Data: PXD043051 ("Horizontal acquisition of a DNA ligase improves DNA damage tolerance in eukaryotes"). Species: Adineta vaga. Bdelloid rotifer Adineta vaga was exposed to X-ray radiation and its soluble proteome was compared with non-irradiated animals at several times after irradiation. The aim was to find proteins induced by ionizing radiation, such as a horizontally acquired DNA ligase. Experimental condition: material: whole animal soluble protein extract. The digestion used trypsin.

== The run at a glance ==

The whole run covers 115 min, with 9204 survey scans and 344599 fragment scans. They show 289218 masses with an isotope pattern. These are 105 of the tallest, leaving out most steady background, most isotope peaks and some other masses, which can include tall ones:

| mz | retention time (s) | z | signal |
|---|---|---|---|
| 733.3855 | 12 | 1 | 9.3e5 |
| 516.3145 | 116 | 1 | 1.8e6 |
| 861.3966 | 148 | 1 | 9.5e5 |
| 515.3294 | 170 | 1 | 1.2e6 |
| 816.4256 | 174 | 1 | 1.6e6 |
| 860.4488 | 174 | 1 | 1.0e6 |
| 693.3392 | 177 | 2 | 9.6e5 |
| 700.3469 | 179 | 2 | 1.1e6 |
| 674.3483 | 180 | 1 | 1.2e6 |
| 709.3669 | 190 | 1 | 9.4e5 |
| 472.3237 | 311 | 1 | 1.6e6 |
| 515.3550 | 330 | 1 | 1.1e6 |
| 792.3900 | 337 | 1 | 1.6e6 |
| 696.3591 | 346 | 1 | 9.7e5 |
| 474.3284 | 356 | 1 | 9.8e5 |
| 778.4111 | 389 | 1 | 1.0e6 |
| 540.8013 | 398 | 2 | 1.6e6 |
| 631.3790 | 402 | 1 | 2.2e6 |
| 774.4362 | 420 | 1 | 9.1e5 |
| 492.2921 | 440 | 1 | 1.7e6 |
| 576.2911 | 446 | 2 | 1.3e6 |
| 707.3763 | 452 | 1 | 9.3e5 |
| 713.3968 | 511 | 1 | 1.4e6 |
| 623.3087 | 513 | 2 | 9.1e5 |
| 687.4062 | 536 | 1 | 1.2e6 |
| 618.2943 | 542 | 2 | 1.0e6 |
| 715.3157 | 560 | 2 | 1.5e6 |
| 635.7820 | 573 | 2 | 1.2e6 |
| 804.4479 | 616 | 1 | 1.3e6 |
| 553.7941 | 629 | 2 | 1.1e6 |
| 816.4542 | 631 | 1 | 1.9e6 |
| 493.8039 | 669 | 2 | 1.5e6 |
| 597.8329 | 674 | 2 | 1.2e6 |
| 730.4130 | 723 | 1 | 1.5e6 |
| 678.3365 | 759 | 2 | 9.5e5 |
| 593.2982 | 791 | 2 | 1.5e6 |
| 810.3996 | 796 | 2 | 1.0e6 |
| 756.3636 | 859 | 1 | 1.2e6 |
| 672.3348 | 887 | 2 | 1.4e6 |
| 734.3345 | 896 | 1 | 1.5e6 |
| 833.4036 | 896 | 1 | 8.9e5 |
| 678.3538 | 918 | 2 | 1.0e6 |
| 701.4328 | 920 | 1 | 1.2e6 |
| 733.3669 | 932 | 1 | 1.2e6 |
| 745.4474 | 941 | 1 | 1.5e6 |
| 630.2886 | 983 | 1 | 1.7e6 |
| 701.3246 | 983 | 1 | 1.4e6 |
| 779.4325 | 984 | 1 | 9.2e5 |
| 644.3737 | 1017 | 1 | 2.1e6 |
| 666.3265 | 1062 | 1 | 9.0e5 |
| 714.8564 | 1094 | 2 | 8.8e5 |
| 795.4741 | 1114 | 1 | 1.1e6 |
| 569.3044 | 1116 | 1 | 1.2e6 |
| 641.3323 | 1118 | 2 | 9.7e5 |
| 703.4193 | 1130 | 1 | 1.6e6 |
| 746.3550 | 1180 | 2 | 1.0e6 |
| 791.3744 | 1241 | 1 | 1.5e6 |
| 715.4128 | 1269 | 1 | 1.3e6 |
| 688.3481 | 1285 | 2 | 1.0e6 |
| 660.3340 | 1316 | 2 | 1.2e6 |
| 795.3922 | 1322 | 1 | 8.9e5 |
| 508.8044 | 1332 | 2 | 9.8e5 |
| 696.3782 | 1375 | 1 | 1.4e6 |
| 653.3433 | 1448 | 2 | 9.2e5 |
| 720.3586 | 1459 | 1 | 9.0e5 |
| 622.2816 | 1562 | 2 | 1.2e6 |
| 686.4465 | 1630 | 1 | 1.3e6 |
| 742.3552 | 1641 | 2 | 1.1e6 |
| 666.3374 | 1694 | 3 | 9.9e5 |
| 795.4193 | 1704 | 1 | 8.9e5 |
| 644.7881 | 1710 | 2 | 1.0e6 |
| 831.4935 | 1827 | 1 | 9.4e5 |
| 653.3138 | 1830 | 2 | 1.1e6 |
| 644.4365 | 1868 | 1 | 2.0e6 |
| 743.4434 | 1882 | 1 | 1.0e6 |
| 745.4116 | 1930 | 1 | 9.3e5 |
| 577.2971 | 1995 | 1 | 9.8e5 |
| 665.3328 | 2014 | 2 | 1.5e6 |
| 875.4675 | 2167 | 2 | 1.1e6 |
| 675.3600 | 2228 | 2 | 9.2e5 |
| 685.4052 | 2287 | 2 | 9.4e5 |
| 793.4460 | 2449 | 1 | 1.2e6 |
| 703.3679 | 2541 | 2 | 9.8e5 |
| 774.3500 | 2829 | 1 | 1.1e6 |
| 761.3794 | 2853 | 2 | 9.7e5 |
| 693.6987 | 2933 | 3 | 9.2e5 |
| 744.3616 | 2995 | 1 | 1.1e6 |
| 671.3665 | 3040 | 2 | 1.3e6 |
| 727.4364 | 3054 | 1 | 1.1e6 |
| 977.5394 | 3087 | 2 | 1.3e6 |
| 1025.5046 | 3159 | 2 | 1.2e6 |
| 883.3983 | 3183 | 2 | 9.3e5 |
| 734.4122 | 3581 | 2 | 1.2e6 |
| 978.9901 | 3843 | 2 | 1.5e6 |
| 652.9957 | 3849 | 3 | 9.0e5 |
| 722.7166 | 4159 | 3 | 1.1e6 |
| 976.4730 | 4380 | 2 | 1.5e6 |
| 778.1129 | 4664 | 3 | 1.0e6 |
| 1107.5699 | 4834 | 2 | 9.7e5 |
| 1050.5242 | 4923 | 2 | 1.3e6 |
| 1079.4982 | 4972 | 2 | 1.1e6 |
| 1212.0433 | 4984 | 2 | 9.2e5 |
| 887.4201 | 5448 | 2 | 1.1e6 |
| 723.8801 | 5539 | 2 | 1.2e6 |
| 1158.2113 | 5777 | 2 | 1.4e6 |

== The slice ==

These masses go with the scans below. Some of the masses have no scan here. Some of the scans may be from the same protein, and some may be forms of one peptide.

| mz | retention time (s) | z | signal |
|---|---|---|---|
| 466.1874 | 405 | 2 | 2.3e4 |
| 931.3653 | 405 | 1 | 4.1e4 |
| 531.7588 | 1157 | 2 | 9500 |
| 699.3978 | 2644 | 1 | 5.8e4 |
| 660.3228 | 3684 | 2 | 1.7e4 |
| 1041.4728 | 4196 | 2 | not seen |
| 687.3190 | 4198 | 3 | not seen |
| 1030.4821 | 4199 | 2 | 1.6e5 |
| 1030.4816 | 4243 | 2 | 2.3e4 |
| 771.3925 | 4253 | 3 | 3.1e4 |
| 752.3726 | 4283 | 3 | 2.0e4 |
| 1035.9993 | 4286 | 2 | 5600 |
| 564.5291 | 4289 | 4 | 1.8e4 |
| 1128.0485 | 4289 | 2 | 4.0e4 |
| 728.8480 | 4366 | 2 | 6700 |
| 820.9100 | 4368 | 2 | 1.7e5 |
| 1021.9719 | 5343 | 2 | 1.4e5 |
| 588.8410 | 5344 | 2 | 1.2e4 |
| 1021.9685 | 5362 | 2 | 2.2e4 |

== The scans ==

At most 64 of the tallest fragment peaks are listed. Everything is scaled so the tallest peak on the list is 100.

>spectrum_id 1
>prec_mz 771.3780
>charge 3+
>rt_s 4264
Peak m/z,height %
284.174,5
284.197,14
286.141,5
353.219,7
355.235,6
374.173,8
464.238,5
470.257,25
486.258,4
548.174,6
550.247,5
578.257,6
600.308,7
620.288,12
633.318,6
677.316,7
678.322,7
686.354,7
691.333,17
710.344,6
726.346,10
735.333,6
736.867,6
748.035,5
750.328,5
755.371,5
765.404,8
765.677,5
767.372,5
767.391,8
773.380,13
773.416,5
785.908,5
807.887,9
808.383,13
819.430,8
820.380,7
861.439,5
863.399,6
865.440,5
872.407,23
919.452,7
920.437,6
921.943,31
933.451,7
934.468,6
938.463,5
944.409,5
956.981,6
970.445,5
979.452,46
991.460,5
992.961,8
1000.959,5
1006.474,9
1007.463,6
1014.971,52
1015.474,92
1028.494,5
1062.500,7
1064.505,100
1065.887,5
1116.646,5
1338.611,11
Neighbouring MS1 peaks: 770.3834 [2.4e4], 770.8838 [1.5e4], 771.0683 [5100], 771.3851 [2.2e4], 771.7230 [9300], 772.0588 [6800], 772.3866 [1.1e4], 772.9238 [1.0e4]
Fragment matches: y2+ +HK (284.17); y4+ +YW (633.32); y6+ +DK(cam) (933.45); y7+ +E (1062.50); y9+ +EF (1338.61); y10++ +L (726.35); y11++ +Y (807.89); y12++ +E (872.41); y14++ +DV (979.45); y16++ +VA (1064.51); b3+ +AIV (284.20); b4+ +A (355.24); b5+ +D (470.26); b8+ +VEY (861.44); b15++ (921.94); b16++ +W (1014.97); y12-H2O++ (863.40); y14-H2O++ (970.45); b16-NH3++ (1006.47); internal-VAD (286.14); y11++ 13C (808.38); b16++ 13C (1015.47)
Possible identities: {"AIVADVEYLEFEDK(cam)YWHK": "70%", "AIVADVEYLEFED(cam)KYWHK": "5%", "something unlisted": "25%"}
The fragments leave the site open.
Source protein: LIM zinc-binding domain-containing protein (IZO911_LOCUS33850, A0A818LYD8, Adineta steineri), if the peptide is right

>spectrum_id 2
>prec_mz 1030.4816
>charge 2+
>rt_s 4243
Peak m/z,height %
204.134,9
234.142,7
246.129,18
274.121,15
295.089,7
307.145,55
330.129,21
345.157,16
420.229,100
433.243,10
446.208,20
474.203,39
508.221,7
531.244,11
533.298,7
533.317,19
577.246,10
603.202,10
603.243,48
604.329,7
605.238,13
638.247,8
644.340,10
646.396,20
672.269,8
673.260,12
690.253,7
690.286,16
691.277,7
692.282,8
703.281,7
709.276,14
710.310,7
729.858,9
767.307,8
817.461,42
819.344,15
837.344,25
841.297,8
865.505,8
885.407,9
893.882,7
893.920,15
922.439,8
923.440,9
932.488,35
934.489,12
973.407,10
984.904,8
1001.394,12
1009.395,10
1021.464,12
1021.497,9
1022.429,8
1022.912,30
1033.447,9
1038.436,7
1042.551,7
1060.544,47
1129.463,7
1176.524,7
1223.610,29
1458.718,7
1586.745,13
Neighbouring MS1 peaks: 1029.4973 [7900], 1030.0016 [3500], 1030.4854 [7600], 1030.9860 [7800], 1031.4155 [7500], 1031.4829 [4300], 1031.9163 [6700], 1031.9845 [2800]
Fragment matches: y2+ +C(cam)K (307.15); y3+ +L (420.23); y4+ +I (533.32); y5+ +L (646.40); y7+ +GN (817.46); y8+ +D (932.49); y9+ +Q (1060.54); y10+ +Y (1223.61); y13+ +ESF (1586.75); y15++ +AE (893.92); b2+ +C(cam)I (274.12); b3+ +A (345.16); b4+ +E (474.20); b5+ +E (603.24); b6+ +S (690.29); b7+ +F (837.34); y9-H2O+ (1042.55); y15-NH3++ (885.41); b6-H2O+ (672.27); b7-H2O+ (819.34); a2+ (246.13); a4+ (446.21); parent-H2O++ (1021.46); internal-AEE (330.13)
Possible identities: {"C(cam)IAEESFYQDGNLILC(cam)K": "99%"}
Source protein: LIM zinc-binding domain-containing protein (IZO911_LOCUS33850, A0A818LYD8, Adineta steineri)

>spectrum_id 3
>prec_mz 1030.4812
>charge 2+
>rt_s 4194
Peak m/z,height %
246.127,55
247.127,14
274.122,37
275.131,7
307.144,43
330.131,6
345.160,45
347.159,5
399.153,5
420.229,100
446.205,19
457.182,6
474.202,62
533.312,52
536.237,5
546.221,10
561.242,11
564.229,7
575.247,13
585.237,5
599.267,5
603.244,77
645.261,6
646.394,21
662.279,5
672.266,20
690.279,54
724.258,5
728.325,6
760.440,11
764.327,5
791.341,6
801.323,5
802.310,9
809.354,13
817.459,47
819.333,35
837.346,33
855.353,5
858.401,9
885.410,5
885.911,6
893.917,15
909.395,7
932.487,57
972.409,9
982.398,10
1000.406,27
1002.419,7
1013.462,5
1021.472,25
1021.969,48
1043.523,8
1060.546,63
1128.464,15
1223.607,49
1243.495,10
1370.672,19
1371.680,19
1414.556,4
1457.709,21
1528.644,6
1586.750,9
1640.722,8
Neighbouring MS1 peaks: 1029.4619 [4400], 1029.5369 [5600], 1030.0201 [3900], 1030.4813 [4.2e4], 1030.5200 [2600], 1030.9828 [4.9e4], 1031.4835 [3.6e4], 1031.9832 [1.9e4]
Same precursor as scan 2. Shared peaks include that scan's y4+, y5+, y7+, y8+, y9+, y10+, y13+ and y15++.
Fragment matches: y2+ +C(cam)K (307.14); y3+ +L (420.23); y4+ +I (533.31); y5+ +L (646.39); y6+ +N (760.44); y7+ +G (817.46); y8+ +D (932.49); y9+ +Q (1060.55); y10+ +Y (1223.61); y11+ +F (1370.67); y12+ +S (1457.71); y13+ +E (1586.75); y14++ +E (858.40); y15++ +A (893.92); b2+ +C(cam)I (274.12); b3+ +A (345.16); b4+ +E (474.20); b5+ +E (603.24); b6+ +S (690.28); b7+ +F (837.35); b8+ +Y (1000.41); b9+ +Q (1128.46); b10+ +D (1243.50); b12+ +GN (1414.56); b14+ +LI (1640.72); y9-NH3+ (1043.52); y15-NH3++ (885.41); b5-H2O+ (585.24); b6-H2O+ (672.27); b7-H2O+ (819.33); b8-H2O+ (982.40); a2+ (246.13); a4+ (446.21); a5+ (575.25); a6+ (662.28); a7+ (809.35); a8+ (972.41); parent-H2O++ (1021.47); parent-NH3++ (1021.97); internal-AEE (330.13); y15-NH3++ 13C (885.91); y11+ 13C (1371.68)
Possible identities: {"C(cam)IAEESFYQDGNLILC(cam)K": "99%"}
Source protein: LIM zinc-binding domain-containing protein (IZO911_LOCUS33850, A0A818LYD8, Adineta steineri)

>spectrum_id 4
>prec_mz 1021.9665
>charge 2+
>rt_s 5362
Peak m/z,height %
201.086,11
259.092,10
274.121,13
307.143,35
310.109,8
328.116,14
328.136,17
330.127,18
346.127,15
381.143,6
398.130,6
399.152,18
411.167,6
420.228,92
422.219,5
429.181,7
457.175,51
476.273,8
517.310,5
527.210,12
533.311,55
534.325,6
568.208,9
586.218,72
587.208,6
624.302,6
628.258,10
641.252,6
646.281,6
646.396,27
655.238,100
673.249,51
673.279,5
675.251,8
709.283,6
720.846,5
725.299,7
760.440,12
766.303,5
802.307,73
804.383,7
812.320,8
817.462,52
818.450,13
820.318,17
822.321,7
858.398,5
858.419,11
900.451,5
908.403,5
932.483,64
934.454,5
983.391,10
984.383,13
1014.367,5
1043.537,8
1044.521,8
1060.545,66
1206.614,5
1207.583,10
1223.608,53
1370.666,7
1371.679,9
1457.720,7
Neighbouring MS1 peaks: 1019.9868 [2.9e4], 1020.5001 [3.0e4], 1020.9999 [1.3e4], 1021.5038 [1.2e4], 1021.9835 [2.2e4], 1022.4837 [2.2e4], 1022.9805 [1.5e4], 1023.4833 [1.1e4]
Compared with scan 3, the neutral mass is about 17.03 Da lighter. The peaks in common include that scan's y6+, y7+, y8+, y9+, y10+, y11+, y12+ and y14++. Shifted by that mass: that scan's b3+ to 328.14, b4+ to 457.18, b5+ to 586.22, b6+ to 673.25, b7+ to 820.32.
Fragment matches: y2+ +C(cam)K (307.14); y3+ +L (420.23); y4+ +I (533.31); y5+ +L (646.40); y6+ +N (760.44); y7+ +G (817.46); y8+ +D (932.48); y9+ +Q (1060.55); y10+ +Y (1223.61); y11+ +F (1370.67); y12+ +S (1457.72); y14++ +EE (858.40); b3+ +C(pyrocam)IA (328.14); b4+ +E (457.18); b5+ +E (586.22); b6+ +S (673.25); b7+ +F (820.32); y12-NH3++ (720.85); b5-H2O+ (568.21); b6-H2O+ (655.24); b7-H2O+ (802.31); a4+ (429.18); internal-AE (201.09); internal-EE (259.09); internal-LC(cam) (274.12); internal-EES-H2O (328.12); internal-AEE (330.13); internal-EES (346.13); internal-ESFY (527.21); y11+ 13C (1371.68)
Possible identities: {"C(pyrocam)IAEESFYQDGNLILC(cam)K": "70%", "something unlisted": "30%"}
Source protein: LIM zinc-binding domain-containing protein (IZO911_LOCUS33850, A0A818LYD8, Adineta steineri), if the peptide is right

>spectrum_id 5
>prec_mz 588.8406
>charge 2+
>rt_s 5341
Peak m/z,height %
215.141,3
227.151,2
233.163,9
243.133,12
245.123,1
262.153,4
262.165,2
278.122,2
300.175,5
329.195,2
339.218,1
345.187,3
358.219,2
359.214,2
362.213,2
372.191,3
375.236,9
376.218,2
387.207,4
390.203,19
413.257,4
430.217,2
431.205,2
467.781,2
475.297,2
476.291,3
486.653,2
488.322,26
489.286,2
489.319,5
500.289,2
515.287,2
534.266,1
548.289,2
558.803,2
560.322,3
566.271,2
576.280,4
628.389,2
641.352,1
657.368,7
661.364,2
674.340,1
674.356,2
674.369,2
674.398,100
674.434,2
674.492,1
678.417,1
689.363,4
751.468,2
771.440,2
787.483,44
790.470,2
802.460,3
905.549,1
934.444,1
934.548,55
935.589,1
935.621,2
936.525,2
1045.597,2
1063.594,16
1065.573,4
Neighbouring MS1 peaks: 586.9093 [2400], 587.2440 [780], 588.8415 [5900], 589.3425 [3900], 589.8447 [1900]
Fragment matches: y2+ +SR (262.15); y3+ +L (375.24); y4+ +L (488.32); y5+ +W (674.40); y6+ +I (787.48); y7+ +F (934.55); y7++ (467.78); y8+ +E (1063.59); b2+ +LE (243.13); b3+ +F (390.20); b5+ +IW (689.36); b6+ +L (802.46); y2-NH3+ (245.12); y5-NH3+ (657.37); y5-NH3++ (329.20); y8-H2O+ (1045.60); b3-H2O+ (372.19); a2+ (215.14); a3+ (362.21); internal-IWL (413.26); internal-WLLS (500.29); internal-FIWL (560.32); internal-EFIW (576.28)
Possible identities: {"LEFIWLLSR": "50%", "IEFIWLLSR": "50%"}
The sequence fits with Ile and with Leu.
Source protein: Apolipoprotein D (EDS130_LOCUS24075, A0A815U958, Adineta ricciae)

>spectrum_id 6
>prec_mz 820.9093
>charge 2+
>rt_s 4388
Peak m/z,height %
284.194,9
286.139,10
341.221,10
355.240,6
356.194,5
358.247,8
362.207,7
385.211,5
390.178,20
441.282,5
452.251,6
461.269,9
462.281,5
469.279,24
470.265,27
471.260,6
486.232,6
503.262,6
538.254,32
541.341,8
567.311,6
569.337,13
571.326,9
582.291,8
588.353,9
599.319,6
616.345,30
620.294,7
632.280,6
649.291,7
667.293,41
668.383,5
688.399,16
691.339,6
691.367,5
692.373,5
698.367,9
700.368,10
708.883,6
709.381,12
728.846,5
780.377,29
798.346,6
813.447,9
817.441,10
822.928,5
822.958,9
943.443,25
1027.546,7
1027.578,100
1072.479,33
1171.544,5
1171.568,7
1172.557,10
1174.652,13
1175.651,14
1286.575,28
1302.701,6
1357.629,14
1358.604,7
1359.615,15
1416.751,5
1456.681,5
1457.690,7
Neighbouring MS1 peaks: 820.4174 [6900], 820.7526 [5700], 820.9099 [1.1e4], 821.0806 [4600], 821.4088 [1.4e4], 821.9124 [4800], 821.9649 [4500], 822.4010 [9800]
Fragment matches: y4+ (538.25); y5+ +E (667.29); y6+ +L (780.38); y7+ +Y (943.44); y8+ +E (1072.48); y9+ +V (1171.54); y10+ +D (1286.58); y11+ +A (1357.63); y12+ +V (1456.68); y12++ (728.85); b3+ +AIV (284.19); b4+ +A (355.24); b5+ +D (470.27); b6+ +V (569.34); b7+ +E (698.37); y5-H2O+ (649.29); b5-H2O+ (452.25); internal-VAD (286.14); internal-VADV (385.21); y12+ 13C (1457.69)
Possible identities: {"AIVADVEYLEFEDK": "99%"}
Source protein: LIM zinc-binding domain-containing protein (IZO911_LOCUS33850, A0A818LYD8, Adineta steineri)

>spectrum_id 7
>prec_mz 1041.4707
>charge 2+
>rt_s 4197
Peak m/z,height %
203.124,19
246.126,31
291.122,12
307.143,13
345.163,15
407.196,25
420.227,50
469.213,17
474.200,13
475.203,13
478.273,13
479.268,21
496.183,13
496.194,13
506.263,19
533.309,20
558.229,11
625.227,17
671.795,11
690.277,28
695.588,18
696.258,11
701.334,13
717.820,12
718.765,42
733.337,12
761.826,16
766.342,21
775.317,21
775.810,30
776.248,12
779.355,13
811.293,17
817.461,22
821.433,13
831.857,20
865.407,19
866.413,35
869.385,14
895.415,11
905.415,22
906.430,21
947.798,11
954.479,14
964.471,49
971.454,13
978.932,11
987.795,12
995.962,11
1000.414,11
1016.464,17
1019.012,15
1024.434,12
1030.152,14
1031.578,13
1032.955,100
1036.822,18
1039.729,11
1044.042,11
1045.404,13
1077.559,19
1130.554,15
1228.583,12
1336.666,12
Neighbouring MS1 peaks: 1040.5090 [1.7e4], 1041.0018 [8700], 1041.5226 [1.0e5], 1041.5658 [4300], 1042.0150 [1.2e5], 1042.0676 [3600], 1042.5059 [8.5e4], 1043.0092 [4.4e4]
Against scan 2, the neutral mass is about 21.98 Da heavier. Recurring here: that scan's b3+, b4+, b6+, y2+, y3+, y4+ and y7+. Shifted by that mass: scan 2's y8+ to 954.48.
Fragment matches: y2+ +C(cam)K (307.14); y3+ +L (420.23); y4+ +I (533.31); y7+ +GNL (817.46); y8+ +D(na) (954.48); y14++ (869.39); b3+ +C(cam)IA (345.16); b4+ +E (474.20); b6+ +ES (690.28); b8+ +FY (1000.41); y10-NH3+ (1228.58); a2+ (246.13); parent-NH3++ (1032.96)
Possible identities: {"C(cam)IAEESFYQDGNLILC(cam)K + a sodium ion in place of a proton (+21.982 Da) (site open)": "90%"}
Source protein: LIM zinc-binding domain-containing protein (IZO911_LOCUS33850, A0A818LYD8, Adineta steineri)

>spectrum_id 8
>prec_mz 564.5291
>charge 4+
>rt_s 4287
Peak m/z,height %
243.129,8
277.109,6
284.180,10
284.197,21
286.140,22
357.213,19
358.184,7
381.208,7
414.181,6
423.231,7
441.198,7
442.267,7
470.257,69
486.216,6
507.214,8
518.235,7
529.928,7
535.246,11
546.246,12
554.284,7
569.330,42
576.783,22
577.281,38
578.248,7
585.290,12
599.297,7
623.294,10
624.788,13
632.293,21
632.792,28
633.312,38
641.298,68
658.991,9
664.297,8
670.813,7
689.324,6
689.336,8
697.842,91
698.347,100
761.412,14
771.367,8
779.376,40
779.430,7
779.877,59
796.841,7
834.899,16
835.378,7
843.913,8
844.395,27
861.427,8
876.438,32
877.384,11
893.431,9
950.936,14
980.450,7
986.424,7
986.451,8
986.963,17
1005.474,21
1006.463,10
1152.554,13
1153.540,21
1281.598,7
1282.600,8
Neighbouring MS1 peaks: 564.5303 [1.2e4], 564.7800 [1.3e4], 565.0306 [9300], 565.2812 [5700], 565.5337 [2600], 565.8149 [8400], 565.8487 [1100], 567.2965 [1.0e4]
Compared with scan 6, this peptide measures about 614.28 Da heavier. The peaks in common include scan 6's b3+, b5+ and b6+. Shifted by that mass: that scan's y4+ to 1152.55 (y8+ here), y5+ to 1281.60 (y9+ here).
Fragment matches: y4+ (633.31); y5+ +K (761.41); y5++ (381.21); y6+ +D (876.44); y7+ +E (1005.47); y8+ +F (1152.55); y8++ (576.78); y9+ +E (1281.60); y9++ (641.30); y10++ +L (697.84); y11++ +Y (779.38); y14++ +DVE (950.94); y15++ +A (986.45); b3+ +AIV (284.20); b5+ +AD (470.26); b6+ +V (569.33); b8+ +EY (861.43); b15++ (893.43); y9-H2O++ (632.29); y9-NH3++ (632.79); y10-NH3++ (689.32); y12-H2O++ (834.90); y12-NH3++ (835.38); a5+ (442.27); internal-VAD (286.14); y10++ 13C (698.35); y11++ 13C (779.88); y9+ 13C (1282.60)
Possible identities: {"AIVADVEYLEFEDKYWHK": "99%"}
Source protein: LIM zinc-binding domain-containing protein (IZO911_LOCUS33850, A0A818LYD8, Adineta steineri)

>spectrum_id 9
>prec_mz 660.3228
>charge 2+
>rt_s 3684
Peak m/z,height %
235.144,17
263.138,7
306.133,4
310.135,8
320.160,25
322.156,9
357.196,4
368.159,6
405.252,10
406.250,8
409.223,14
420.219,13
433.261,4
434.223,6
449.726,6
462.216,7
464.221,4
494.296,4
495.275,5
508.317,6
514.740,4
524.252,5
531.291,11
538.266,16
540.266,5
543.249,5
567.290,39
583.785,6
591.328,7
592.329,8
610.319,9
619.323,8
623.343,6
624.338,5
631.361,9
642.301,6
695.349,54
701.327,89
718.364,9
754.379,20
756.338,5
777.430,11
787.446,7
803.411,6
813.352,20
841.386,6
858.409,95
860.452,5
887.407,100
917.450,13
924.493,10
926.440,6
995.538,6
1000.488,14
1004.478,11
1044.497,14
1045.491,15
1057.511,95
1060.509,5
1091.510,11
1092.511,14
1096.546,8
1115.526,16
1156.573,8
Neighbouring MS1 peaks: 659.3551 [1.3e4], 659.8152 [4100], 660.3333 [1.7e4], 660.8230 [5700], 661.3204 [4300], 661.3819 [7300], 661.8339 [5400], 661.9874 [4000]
Fragment matches: y3+ +AYR (409.22); y4+ +E (538.27); y5+ +Y (701.33); y6+ +W (887.41); y7+ +L (1000.49); y8+ +G (1057.51); y9+ +V (1156.57); b2+ +YV (263.14); b3+ +G (320.16); b5+ +LW (619.32); a2+ (235.14); a5+ (591.33)
Possible identities: {"YVGLWYEAYR": "99%"}
Source protein: Apolipoprotein D (EDS130_LOCUS24075, A0A815U958, Adineta ricciae)

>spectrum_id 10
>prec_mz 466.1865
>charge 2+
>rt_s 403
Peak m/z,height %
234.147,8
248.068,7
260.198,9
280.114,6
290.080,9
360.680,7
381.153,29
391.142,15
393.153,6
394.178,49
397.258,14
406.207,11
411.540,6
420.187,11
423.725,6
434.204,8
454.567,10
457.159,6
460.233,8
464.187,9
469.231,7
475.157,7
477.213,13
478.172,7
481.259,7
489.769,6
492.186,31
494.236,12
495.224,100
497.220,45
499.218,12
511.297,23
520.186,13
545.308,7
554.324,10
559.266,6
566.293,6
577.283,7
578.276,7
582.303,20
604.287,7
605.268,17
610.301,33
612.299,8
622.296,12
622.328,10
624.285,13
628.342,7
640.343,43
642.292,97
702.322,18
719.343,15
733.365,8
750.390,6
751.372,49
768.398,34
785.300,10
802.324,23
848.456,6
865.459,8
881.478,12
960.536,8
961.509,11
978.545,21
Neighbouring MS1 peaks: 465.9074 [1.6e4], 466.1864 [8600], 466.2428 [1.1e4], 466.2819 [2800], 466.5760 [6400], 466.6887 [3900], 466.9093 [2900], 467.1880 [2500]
Fragment matches: y2+ +SK (234.15); y3+ +C(cam) (394.18); y4+ +T (495.22); y5+ +F (642.29); y6+ +C(cam) (802.32); b2+ +EC(cam) (290.08); y4-H2O+ (477.21); y5-H2O+ (624.29); y6-NH3+ (785.30); y6-NH3++ (393.15); b4-H2O+ (520.19)
Possible identities: {"EC(cam)FTC(cam)SK": "90%"}
Source protein: LIM zinc-binding domain-containing protein (IZO911_LOCUS33850, A0A818LYD8, Adineta steineri)

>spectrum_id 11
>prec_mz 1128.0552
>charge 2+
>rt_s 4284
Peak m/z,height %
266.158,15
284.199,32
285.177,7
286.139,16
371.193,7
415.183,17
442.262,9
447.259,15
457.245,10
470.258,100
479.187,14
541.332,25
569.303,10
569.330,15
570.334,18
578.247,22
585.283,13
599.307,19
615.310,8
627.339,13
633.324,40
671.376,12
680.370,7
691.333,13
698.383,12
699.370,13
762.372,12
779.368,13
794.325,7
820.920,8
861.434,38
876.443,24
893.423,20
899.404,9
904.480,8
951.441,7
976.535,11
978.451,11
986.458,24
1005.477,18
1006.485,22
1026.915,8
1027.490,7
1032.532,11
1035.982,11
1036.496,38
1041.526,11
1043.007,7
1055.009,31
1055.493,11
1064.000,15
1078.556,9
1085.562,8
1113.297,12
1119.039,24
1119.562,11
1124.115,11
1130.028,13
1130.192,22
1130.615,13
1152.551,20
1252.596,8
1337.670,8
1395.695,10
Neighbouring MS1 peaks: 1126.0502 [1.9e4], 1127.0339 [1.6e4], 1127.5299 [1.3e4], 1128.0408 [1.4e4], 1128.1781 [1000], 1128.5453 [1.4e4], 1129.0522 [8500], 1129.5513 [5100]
Same neutral mass as scan 8, at another charge and at about the same time. The peaks in common include that scan's b6+, b8+, b15++, y4+, y6+, y7+, y8+ and y11++.
Fragment matches: y4+ (633.32); y6+ +DK (876.44); y7+ +E (1005.48); y8+ +F (1152.55); y11++ +YLE (779.37); y16++ (1035.98); b3+ +AIV (284.20); b5+ +AD (470.26); b6+ +V (569.33); b7+ +E (698.38); b8+ +Y (861.43); b15++ (893.42); b16++ +W (986.46); b17++ +H (1055.01); y16-NH3++ (1027.49); b7-H2O+ (680.37); b10-H2O+ (1085.56); a5+ (442.26); a6+ (541.33); parent-H2O++ (1119.04); parent-NH3++ (1119.56); internal-VAD (286.14); internal-ADVE (415.18); y7+ 13C (1006.49)
Possible identities: {"AIVADVEYLEFEDKYWHK": "99%"}
Source protein: LIM zinc-binding domain-containing protein (IZO911_LOCUS33850, A0A818LYD8, Adineta steineri)

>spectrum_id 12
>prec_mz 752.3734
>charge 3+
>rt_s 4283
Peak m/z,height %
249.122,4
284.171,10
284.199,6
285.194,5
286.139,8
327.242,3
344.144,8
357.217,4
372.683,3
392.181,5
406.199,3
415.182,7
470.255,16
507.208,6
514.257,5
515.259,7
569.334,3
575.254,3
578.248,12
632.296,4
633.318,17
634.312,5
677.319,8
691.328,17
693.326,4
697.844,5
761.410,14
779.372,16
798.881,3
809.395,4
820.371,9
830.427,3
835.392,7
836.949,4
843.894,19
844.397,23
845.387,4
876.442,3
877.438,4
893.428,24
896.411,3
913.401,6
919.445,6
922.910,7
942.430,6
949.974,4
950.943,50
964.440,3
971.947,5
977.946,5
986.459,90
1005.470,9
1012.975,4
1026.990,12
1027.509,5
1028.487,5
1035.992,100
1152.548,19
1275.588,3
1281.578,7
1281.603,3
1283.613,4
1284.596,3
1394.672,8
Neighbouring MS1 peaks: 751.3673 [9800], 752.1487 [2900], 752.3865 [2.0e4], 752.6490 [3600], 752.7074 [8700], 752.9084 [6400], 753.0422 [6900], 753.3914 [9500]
The same neutral mass as scan 11, at another charge and at about the same time. Recurring here: scan 11's b15++, b16++, y4+, y6+, y7+, y8+, y11++ and y16++.
Fragment matches: y2+ +HK (284.17); y4+ +YW (633.32); y5+ +K (761.41); y6+ +D (876.44); y7+ +E (1005.47); y8+ +F (1152.55); y9+ +E (1281.58); y10+ +L (1394.67); y10++ (697.84); y11++ +Y (779.37); y12++ +E (843.89); y14++ +DV (950.94); y16++ +VA (1035.99); b3+ +AIV (284.20); b5+ +AD (470.26); b6+ +V (569.33); b15++ (893.43); b16++ +W (986.46); y9-H2O++ (632.30); y12-NH3++ (835.39); y14-NH3++ (942.43); y16-H2O++ (1026.99); b16-NH3++ (977.95); internal-VAD (286.14); internal-DVE (344.14); internal-VEY (392.18); internal-EYL (406.20); internal-ADVE (415.18); internal-DVEY (507.21); y12++ 13C (844.40)
Possible identities: {"AIVADVEYLEFEDKYWHK": "99%"}
Source protein: LIM zinc-binding domain-containing protein (IZO911_LOCUS33850, A0A818LYD8, Adineta steineri)

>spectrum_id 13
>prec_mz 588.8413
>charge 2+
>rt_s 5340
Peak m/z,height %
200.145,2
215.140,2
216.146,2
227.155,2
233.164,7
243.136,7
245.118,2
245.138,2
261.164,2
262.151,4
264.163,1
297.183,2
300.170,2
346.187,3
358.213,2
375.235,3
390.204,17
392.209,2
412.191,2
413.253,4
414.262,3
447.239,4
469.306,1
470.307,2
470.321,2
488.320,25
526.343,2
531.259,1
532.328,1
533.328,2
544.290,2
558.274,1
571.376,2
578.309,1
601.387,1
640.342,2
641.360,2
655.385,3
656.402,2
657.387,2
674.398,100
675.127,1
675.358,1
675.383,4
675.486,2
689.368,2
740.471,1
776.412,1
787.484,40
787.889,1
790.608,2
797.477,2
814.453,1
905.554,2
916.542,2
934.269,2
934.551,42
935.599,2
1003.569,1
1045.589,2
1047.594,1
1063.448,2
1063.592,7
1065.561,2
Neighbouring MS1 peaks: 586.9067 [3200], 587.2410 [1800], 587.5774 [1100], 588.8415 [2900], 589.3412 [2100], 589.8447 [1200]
Fragment matches: y2+ +SR (262.15); y3+ +L (375.24); y4+ +L (488.32); y5+ +W (674.40); y6+ +I (787.48); y7+ +F (934.55); y8+ +E (1063.59); b2+ +LE (243.14); b3+ +F (390.20); b5+ +IW (689.37); y3-NH3+ (358.21); y4-H2O+ (470.31); y7-H2O+ (916.54); y8-H2O+ (1045.59); a2+ (215.14); internal-IW (300.17); internal-IWL (413.25); internal-FIW (447.24)
Possible identities: {"LEFIWLLSR": "50%", "IEFIWLLSR": "50%"}
The sequence fits with Ile and with Leu.
Source protein: Apolipoprotein D (EDS130_LOCUS24075, A0A815U958, Adineta ricciae)

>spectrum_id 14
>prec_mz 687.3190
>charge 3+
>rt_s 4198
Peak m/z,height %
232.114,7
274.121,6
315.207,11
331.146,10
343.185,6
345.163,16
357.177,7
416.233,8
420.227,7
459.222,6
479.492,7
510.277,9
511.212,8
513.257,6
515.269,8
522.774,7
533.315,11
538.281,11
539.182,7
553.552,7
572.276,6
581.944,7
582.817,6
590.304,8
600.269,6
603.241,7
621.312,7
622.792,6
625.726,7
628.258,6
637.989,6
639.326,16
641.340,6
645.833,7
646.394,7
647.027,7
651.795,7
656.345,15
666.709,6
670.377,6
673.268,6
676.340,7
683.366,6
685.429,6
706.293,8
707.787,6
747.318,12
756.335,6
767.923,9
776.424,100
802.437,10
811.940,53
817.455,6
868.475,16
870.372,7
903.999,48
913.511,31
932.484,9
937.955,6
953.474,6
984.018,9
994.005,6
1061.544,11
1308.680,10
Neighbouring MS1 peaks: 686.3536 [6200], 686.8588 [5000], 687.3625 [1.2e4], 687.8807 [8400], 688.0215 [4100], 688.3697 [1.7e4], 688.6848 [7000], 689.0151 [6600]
Same neutral mass as scan 3, in a different charge state and at about the same time. The peaks in common include that scan's b2+, b3+, b5+, y3+, y4+, y5+, y7+ and y8+.
Fragment matches: y3+ +LC(cam)K (420.23); y4+ +I (533.32); y5+ +L (646.39); y7+ +GN (817.46); y8+ +D (932.48); b2+ +C(cam)I (274.12); b3+ +A (345.16); b5+ +EE (603.24)
Possible identities: {"C(cam)IAEESFYQDGNLILC(cam)K": "90%"}
Source protein: LIM zinc-binding domain-containing protein (IZO911_LOCUS33850, A0A818LYD8, Adineta steineri)

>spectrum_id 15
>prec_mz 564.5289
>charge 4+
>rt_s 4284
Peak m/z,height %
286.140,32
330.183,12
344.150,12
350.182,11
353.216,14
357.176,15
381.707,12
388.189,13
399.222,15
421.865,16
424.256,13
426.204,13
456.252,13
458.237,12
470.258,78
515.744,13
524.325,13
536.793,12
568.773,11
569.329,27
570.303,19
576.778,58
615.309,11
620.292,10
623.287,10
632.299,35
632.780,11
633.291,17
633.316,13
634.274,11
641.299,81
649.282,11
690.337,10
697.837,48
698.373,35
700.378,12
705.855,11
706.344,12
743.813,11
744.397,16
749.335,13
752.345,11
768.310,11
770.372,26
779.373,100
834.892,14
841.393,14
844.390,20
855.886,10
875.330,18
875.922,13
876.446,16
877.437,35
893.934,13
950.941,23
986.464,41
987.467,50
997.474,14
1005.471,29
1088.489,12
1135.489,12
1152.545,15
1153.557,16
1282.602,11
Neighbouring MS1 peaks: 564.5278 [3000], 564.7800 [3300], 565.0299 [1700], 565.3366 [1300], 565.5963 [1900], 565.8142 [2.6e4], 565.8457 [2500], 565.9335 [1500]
Same precursor as scan 8 and at about the same time. Recurring here: that scan's y6+, y7+, y8+, y8++, y9++, y10++, y11++ and y14++.
Fragment matches: y4+ (633.32); y6+ +DK (876.45); y7+ +E (1005.47); y8+ +F (1152.55); y8++ (576.78); y9++ +E (641.30); y10++ +L (697.84); y11++ +Y (779.37); y14++ +DVE (950.94); b5+ (470.26); b6+ +V (569.33); b7+ +E (698.37); b16++ (986.46); y7-H2O+ (987.47); y9-H2O++ (632.30); y9-NH3++ (632.78); y11-H2O++ (770.37); y12-H2O++ (834.89); internal-VAD (286.14); internal-IVAD (399.22); y8+ 13C (1153.56)
Possible identities: {"AIVADVEYLEFEDKYWHK": "99%"}
Source protein: LIM zinc-binding domain-containing protein (IZO911_LOCUS33850, A0A818LYD8, Adineta steineri)

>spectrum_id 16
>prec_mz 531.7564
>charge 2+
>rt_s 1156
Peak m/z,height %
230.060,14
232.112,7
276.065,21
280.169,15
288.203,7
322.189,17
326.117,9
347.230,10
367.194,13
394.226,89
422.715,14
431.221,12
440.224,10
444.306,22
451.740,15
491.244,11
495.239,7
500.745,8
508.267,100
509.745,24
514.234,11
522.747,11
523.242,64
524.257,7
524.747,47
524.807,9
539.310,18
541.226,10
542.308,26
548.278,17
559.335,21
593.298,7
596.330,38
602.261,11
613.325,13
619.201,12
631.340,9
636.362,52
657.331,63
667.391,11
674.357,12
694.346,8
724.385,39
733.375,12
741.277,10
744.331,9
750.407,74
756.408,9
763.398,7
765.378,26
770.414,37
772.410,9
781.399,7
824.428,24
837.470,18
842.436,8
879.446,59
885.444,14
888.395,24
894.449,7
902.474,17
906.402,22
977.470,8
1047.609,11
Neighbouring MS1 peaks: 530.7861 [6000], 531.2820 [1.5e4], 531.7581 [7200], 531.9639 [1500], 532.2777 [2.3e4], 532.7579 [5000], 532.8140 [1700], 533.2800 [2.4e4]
Fragment matches: y3+ +LRR (444.31); y4+ +D (559.34); y4++ (280.17); y5+ +D (674.36); y6++ +L (394.23); y7+ +D (902.47); y7++ (451.74); b2+ +C(cam)D (276.07); b5+ +LDD (619.20); b7+ +LR (888.40); y4-NH3+ (542.31); y5-NH3+ (657.33); y6-NH3+ (770.41); y7-NH3+ (885.44); parent-H2O++ (522.75); parent-NH3++ (523.24)
Possible identities: {"C(cam)DLDDLRR": "98%"}
Source protein: Uncharacterized protein (OKA104_LOCUS18482, A0A815J9Y4, Adineta steineri)

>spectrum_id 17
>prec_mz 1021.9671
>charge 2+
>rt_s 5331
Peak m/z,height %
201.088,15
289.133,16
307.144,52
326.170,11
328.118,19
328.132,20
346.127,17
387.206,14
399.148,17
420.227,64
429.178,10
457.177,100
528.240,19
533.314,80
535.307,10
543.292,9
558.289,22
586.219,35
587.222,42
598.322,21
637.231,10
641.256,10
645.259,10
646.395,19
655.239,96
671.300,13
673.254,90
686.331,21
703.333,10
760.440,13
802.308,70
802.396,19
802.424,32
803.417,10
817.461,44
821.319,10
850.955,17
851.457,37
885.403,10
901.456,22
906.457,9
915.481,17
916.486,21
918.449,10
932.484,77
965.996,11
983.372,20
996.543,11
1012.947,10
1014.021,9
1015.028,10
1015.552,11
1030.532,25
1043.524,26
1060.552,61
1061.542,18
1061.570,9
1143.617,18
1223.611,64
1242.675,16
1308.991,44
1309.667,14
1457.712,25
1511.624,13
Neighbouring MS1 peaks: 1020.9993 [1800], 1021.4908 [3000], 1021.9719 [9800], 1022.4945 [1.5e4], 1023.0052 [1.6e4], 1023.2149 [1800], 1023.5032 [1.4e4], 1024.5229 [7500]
Relative to scan 14, the neutral mass is about 17.02 Da lighter. Shared peaks include scan 14's y3+, y4+, y5+, y7+ and y8+. Shifted by that mass: scan 14's b5+ to 586.22.
Fragment matches: y2+ +C(cam)K (307.14); y3+ +L (420.23); y4+ +I (533.31); y5+ +L (646.40); y6+ +N (760.44); y7+ +G (817.46); y8+ +D (932.48); y9+ +Q (1060.55); y10+ +Y (1223.61); y12+ +SF (1457.71); b3+ +C(pyrocam)IA (328.13); b4+ +E (457.18); b5+ +E (586.22); b6+ +S (673.25); b8+ +FY (983.37); y2-H2O+ (289.13); y9-NH3+ (1043.52); y15-NH3++ (885.40); b6-H2O+ (655.24); b7-H2O+ (802.31); a4+ (429.18); a6+ (645.26); parent-H2O++ (1012.95); internal-AE (201.09); internal-EES (346.13); internal-ILC(cam) (387.21)
Possible identities: {"C(pyrocam)IAEESFYQDGNLILC(cam)K": "70%", "something unlisted": "30%"}
Source protein: LIM zinc-binding domain-containing protein (IZO911_LOCUS33850, A0A818LYD8, Adineta steineri), if the peptide is right

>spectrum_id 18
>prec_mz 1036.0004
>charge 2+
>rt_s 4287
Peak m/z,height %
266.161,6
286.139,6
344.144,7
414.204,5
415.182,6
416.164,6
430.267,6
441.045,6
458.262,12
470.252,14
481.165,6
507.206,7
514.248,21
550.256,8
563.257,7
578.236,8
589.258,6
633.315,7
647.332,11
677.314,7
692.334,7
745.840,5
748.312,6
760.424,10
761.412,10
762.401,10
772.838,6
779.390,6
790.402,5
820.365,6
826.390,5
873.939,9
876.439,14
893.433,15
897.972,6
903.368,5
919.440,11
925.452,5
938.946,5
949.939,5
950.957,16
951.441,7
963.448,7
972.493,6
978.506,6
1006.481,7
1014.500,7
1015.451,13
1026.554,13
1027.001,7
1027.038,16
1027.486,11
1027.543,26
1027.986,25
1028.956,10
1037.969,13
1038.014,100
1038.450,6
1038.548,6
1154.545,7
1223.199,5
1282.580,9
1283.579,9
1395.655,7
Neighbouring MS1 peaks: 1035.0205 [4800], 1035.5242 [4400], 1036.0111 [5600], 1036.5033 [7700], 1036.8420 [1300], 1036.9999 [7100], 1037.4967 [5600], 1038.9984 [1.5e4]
Against scan 15, the neutral mass is about 184.10 Da lighter. Shared peaks include that scan's y4+, y6+ and y14++.
Fragment matches: y3+ +WHK (470.25); y4+ +Y (633.32); y5+ +K (761.41); y6+ +D (876.44); y13++ (893.43); y14++ +D (950.96); b3+ +VAD (286.14); b5+ +VE (514.25); b6+ +Y (677.31); b7+ +L (790.40); b8+ +E (919.44); y2-H2O+ (266.16); a7+ (762.40); parent-H2O++ (1027.00); parent-NH3++ (1027.49); internal-DVE (344.14); internal-ADVE (415.18); internal-DVEY (507.21); parent-NH3++ 13C (1027.99)
Possible identities: {"VADVEYLEFEDKYWHK": "99%"}
Source protein: LIM zinc-binding domain-containing protein (IZO911_LOCUS33850, A0A818LYD8, Adineta steineri)

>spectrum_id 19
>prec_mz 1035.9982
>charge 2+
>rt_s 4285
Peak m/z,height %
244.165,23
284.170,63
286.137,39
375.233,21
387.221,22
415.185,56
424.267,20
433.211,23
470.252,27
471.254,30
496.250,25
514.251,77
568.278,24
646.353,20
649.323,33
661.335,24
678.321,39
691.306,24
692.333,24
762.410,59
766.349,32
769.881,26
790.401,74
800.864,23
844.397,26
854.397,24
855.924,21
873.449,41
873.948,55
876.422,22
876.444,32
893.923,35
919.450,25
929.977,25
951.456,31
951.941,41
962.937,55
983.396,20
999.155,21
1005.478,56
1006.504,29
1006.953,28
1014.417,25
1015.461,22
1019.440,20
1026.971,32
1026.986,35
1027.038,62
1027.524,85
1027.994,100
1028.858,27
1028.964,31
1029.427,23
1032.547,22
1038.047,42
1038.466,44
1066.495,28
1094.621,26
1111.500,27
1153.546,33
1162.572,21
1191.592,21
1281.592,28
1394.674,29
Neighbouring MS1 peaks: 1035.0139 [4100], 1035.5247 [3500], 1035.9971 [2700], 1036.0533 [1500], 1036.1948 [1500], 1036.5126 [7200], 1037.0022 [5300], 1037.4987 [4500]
The same precursor as scan 18 and at about the same time. The peaks in common include that scan's b3+, b5+, b7+, b8+, y3+ and y6+.
Fragment matches: y2+ +HK (284.17); y3+ +W (470.25); y6+ +DKY (876.44); y7+ +E (1005.48); y9+ +EF (1281.59); y10+ +L (1394.67); b3+ +VAD (286.14); b5+ +VE (514.25); b7+ +YL (790.40); b8+ +E (919.45); b9+ +F (1066.50); b15++ (962.94); b5-H2O+ (496.25); parent-H2O++ (1026.99); internal-ADVE (415.19)
Possible identities: {"VADVEYLEFEDKYWHK": "99%"}
Source protein: LIM zinc-binding domain-containing protein (IZO911_LOCUS33850, A0A818LYD8, Adineta steineri)

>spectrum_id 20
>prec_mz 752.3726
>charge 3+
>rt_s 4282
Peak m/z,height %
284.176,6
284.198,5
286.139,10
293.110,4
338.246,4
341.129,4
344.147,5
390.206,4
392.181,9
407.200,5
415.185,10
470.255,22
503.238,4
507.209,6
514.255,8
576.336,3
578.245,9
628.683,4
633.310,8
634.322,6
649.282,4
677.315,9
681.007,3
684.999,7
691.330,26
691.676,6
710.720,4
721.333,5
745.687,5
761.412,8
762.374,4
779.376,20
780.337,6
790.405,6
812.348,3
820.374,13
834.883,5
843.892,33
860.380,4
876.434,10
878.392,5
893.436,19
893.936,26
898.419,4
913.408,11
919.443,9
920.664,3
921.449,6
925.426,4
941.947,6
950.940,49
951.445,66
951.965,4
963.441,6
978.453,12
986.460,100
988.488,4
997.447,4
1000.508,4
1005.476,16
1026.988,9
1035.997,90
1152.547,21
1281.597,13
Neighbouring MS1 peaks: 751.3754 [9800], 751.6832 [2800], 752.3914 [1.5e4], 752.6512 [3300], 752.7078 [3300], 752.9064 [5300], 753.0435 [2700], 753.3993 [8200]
The same neutral mass as scan 11, at another charge and at about the same time. Shared peaks include scan 11's b15++, b16++, y4+, y6+, y7+, y8+, y11++ and y16++.
Fragment matches: y2+ +HK (284.18); y4+ +YW (633.31); y5+ +K (761.41); y6+ +D (876.43); y7+ +E (1005.48); y7++ (503.24); y8+ +F (1152.55); y9+ +E (1281.60); y11++ +YL (779.38); y12++ +E (843.89); y14++ +DV (950.94); y16++ +VA (1036.00); b3+ +AIV (284.20); b5+ +AD (470.26); b15++ (893.44); b16++ +W (986.46); y12-H2O++ (834.88); y14-H2O++ (941.95); y16-H2O++ (1026.99); internal-VAD (286.14); internal-DVE (344.15); internal-VEY (392.18); internal-ADVE (415.19); internal-DVEY (507.21); b15++ 13C (893.94); y14++ 13C (951.45)
Possible identities: {"AIVADVEYLEFEDKYWHK": "99%"}
Source protein: LIM zinc-binding domain-containing protein (IZO911_LOCUS33850, A0A818LYD8, Adineta steineri)

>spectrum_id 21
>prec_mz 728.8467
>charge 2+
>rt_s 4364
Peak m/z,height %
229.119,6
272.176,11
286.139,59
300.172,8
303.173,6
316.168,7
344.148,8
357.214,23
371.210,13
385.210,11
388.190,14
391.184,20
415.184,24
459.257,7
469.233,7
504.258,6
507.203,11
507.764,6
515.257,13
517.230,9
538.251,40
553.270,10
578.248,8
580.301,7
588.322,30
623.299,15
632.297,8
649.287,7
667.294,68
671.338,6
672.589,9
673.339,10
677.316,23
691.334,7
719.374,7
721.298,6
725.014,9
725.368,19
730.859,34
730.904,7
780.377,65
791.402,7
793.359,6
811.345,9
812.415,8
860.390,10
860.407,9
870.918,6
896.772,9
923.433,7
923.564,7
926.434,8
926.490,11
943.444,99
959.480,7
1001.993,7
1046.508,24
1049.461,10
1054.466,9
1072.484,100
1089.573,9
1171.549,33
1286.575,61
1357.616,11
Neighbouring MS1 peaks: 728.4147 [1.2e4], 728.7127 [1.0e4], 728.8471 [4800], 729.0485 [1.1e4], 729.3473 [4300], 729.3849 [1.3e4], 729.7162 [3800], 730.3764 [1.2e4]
Against scan 6, this peptide measures about 184.13 Da lighter. Shared peaks include that scan's y4+, y5+, y6+, y7+, y8+, y9+, y10+ and y11+. Shifted by that mass: scan 6's b5+ to 286.14 (b3+ here), b6+ to 385.21 (b4+ here).
Fragment matches: y3+ +EDK (391.18); y4+ +F (538.25); y5+ +E (667.29); y6+ +L (780.38); y7+ +Y (943.44); y8+ +E (1072.48); y9+ +V (1171.55); y10+ +D (1286.58); y11+ +A (1357.62); b3+ +VAD (286.14); b4+ +V (385.21); b6+ +EY (677.32); y5-H2O+ (649.29); y8-H2O+ (1054.47); a4+ (357.21); internal-VE (229.12); internal-DVE (344.15); internal-ADVE (415.18); internal-YLEF (553.27)
Possible identities: {"VADVEYLEFEDK": "99%"}
Source protein: LIM zinc-binding domain-containing protein (IZO911_LOCUS33850, A0A818LYD8, Adineta steineri)

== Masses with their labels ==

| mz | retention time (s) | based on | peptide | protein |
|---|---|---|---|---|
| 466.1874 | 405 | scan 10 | EC(cam)FTC(cam)SK | LIM zinc-binding domain-containing protein (A0A818LYD8) |
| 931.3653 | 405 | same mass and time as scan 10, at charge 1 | EC(cam)FTC(cam)SK | LIM zinc-binding domain-containing protein (A0A818LYD8) |
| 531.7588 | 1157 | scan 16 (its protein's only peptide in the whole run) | C(cam)DLDDLRR | Uncharacterized protein (A0A815J9Y4) (rests on one peptide) |
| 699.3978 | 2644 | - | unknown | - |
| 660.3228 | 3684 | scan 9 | YVGLWYEAYR | Apolipoprotein D (A0A815U958) |
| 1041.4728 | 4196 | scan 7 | C(cam)IAEESFYQDGNLILC(cam)K and a sodium ion in place of a proton (+21.982 Da), position not fixed by the fragments | LIM zinc-binding domain-containing protein (A0A818LYD8) |
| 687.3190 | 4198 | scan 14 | C(cam)IAEESFYQDGNLILC(cam)K | LIM zinc-binding domain-containing protein (A0A818LYD8) |
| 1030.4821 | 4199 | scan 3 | C(cam)IAEESFYQDGNLILC(cam)K | LIM zinc-binding domain-containing protein (A0A818LYD8) |
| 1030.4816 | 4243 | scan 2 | C(cam)IAEESFYQDGNLILC(cam)K | LIM zinc-binding domain-containing protein (A0A818LYD8) |
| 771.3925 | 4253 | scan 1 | AIVADVEYLEFEDK(cam)YWHK (uncertain) | LIM zinc-binding domain-containing protein (A0A818LYD8), if the peptide is right |
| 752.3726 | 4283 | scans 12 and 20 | AIVADVEYLEFEDKYWHK | LIM zinc-binding domain-containing protein (A0A818LYD8) |
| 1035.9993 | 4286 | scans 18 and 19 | VADVEYLEFEDKYWHK | LIM zinc-binding domain-containing protein (A0A818LYD8) |
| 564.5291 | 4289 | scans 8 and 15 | AIVADVEYLEFEDKYWHK | LIM zinc-binding domain-containing protein (A0A818LYD8) |
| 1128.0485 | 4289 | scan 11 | AIVADVEYLEFEDKYWHK | LIM zinc-binding domain-containing protein (A0A818LYD8) |
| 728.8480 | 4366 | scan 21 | VADVEYLEFEDK | LIM zinc-binding domain-containing protein (A0A818LYD8) |
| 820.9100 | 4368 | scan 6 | AIVADVEYLEFEDK | LIM zinc-binding domain-containing protein (A0A818LYD8) |
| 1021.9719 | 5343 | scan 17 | C(pyrocam)IAEESFYQDGNLILC(cam)K (uncertain) | LIM zinc-binding domain-containing protein (A0A818LYD8), if the peptide is right |
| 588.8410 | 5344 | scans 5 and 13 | LEFIWLLSR (I or L uncertain) | Apolipoprotein D (A0A815U958) |
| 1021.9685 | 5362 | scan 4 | C(pyrocam)IAEESFYQDGNLILC(cam)K (uncertain) | LIM zinc-binding domain-containing protein (A0A818LYD8), if the peptide is right |

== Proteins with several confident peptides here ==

- Scans 2, 3, 6, 7, 8, 10, 11, 12, 14, 15, 18, 19, 20 and 21: 6 peptides of LIM zinc-binding domain-containing protein (IZO911_LOCUS33850, A0A818LYD8, Adineta steineri). These scans cover residues 158-182 and 186-202 of its 205 residues. Scans 1, 4 and 17 may belong here too.
- Scans 5, 9 and 13: 2 peptides of Apolipoprotein D (EDS130_LOCUS24075, A0A815U958, Adineta ricciae). These scans cover residues 36-45 and 139-147 of its 180 residues.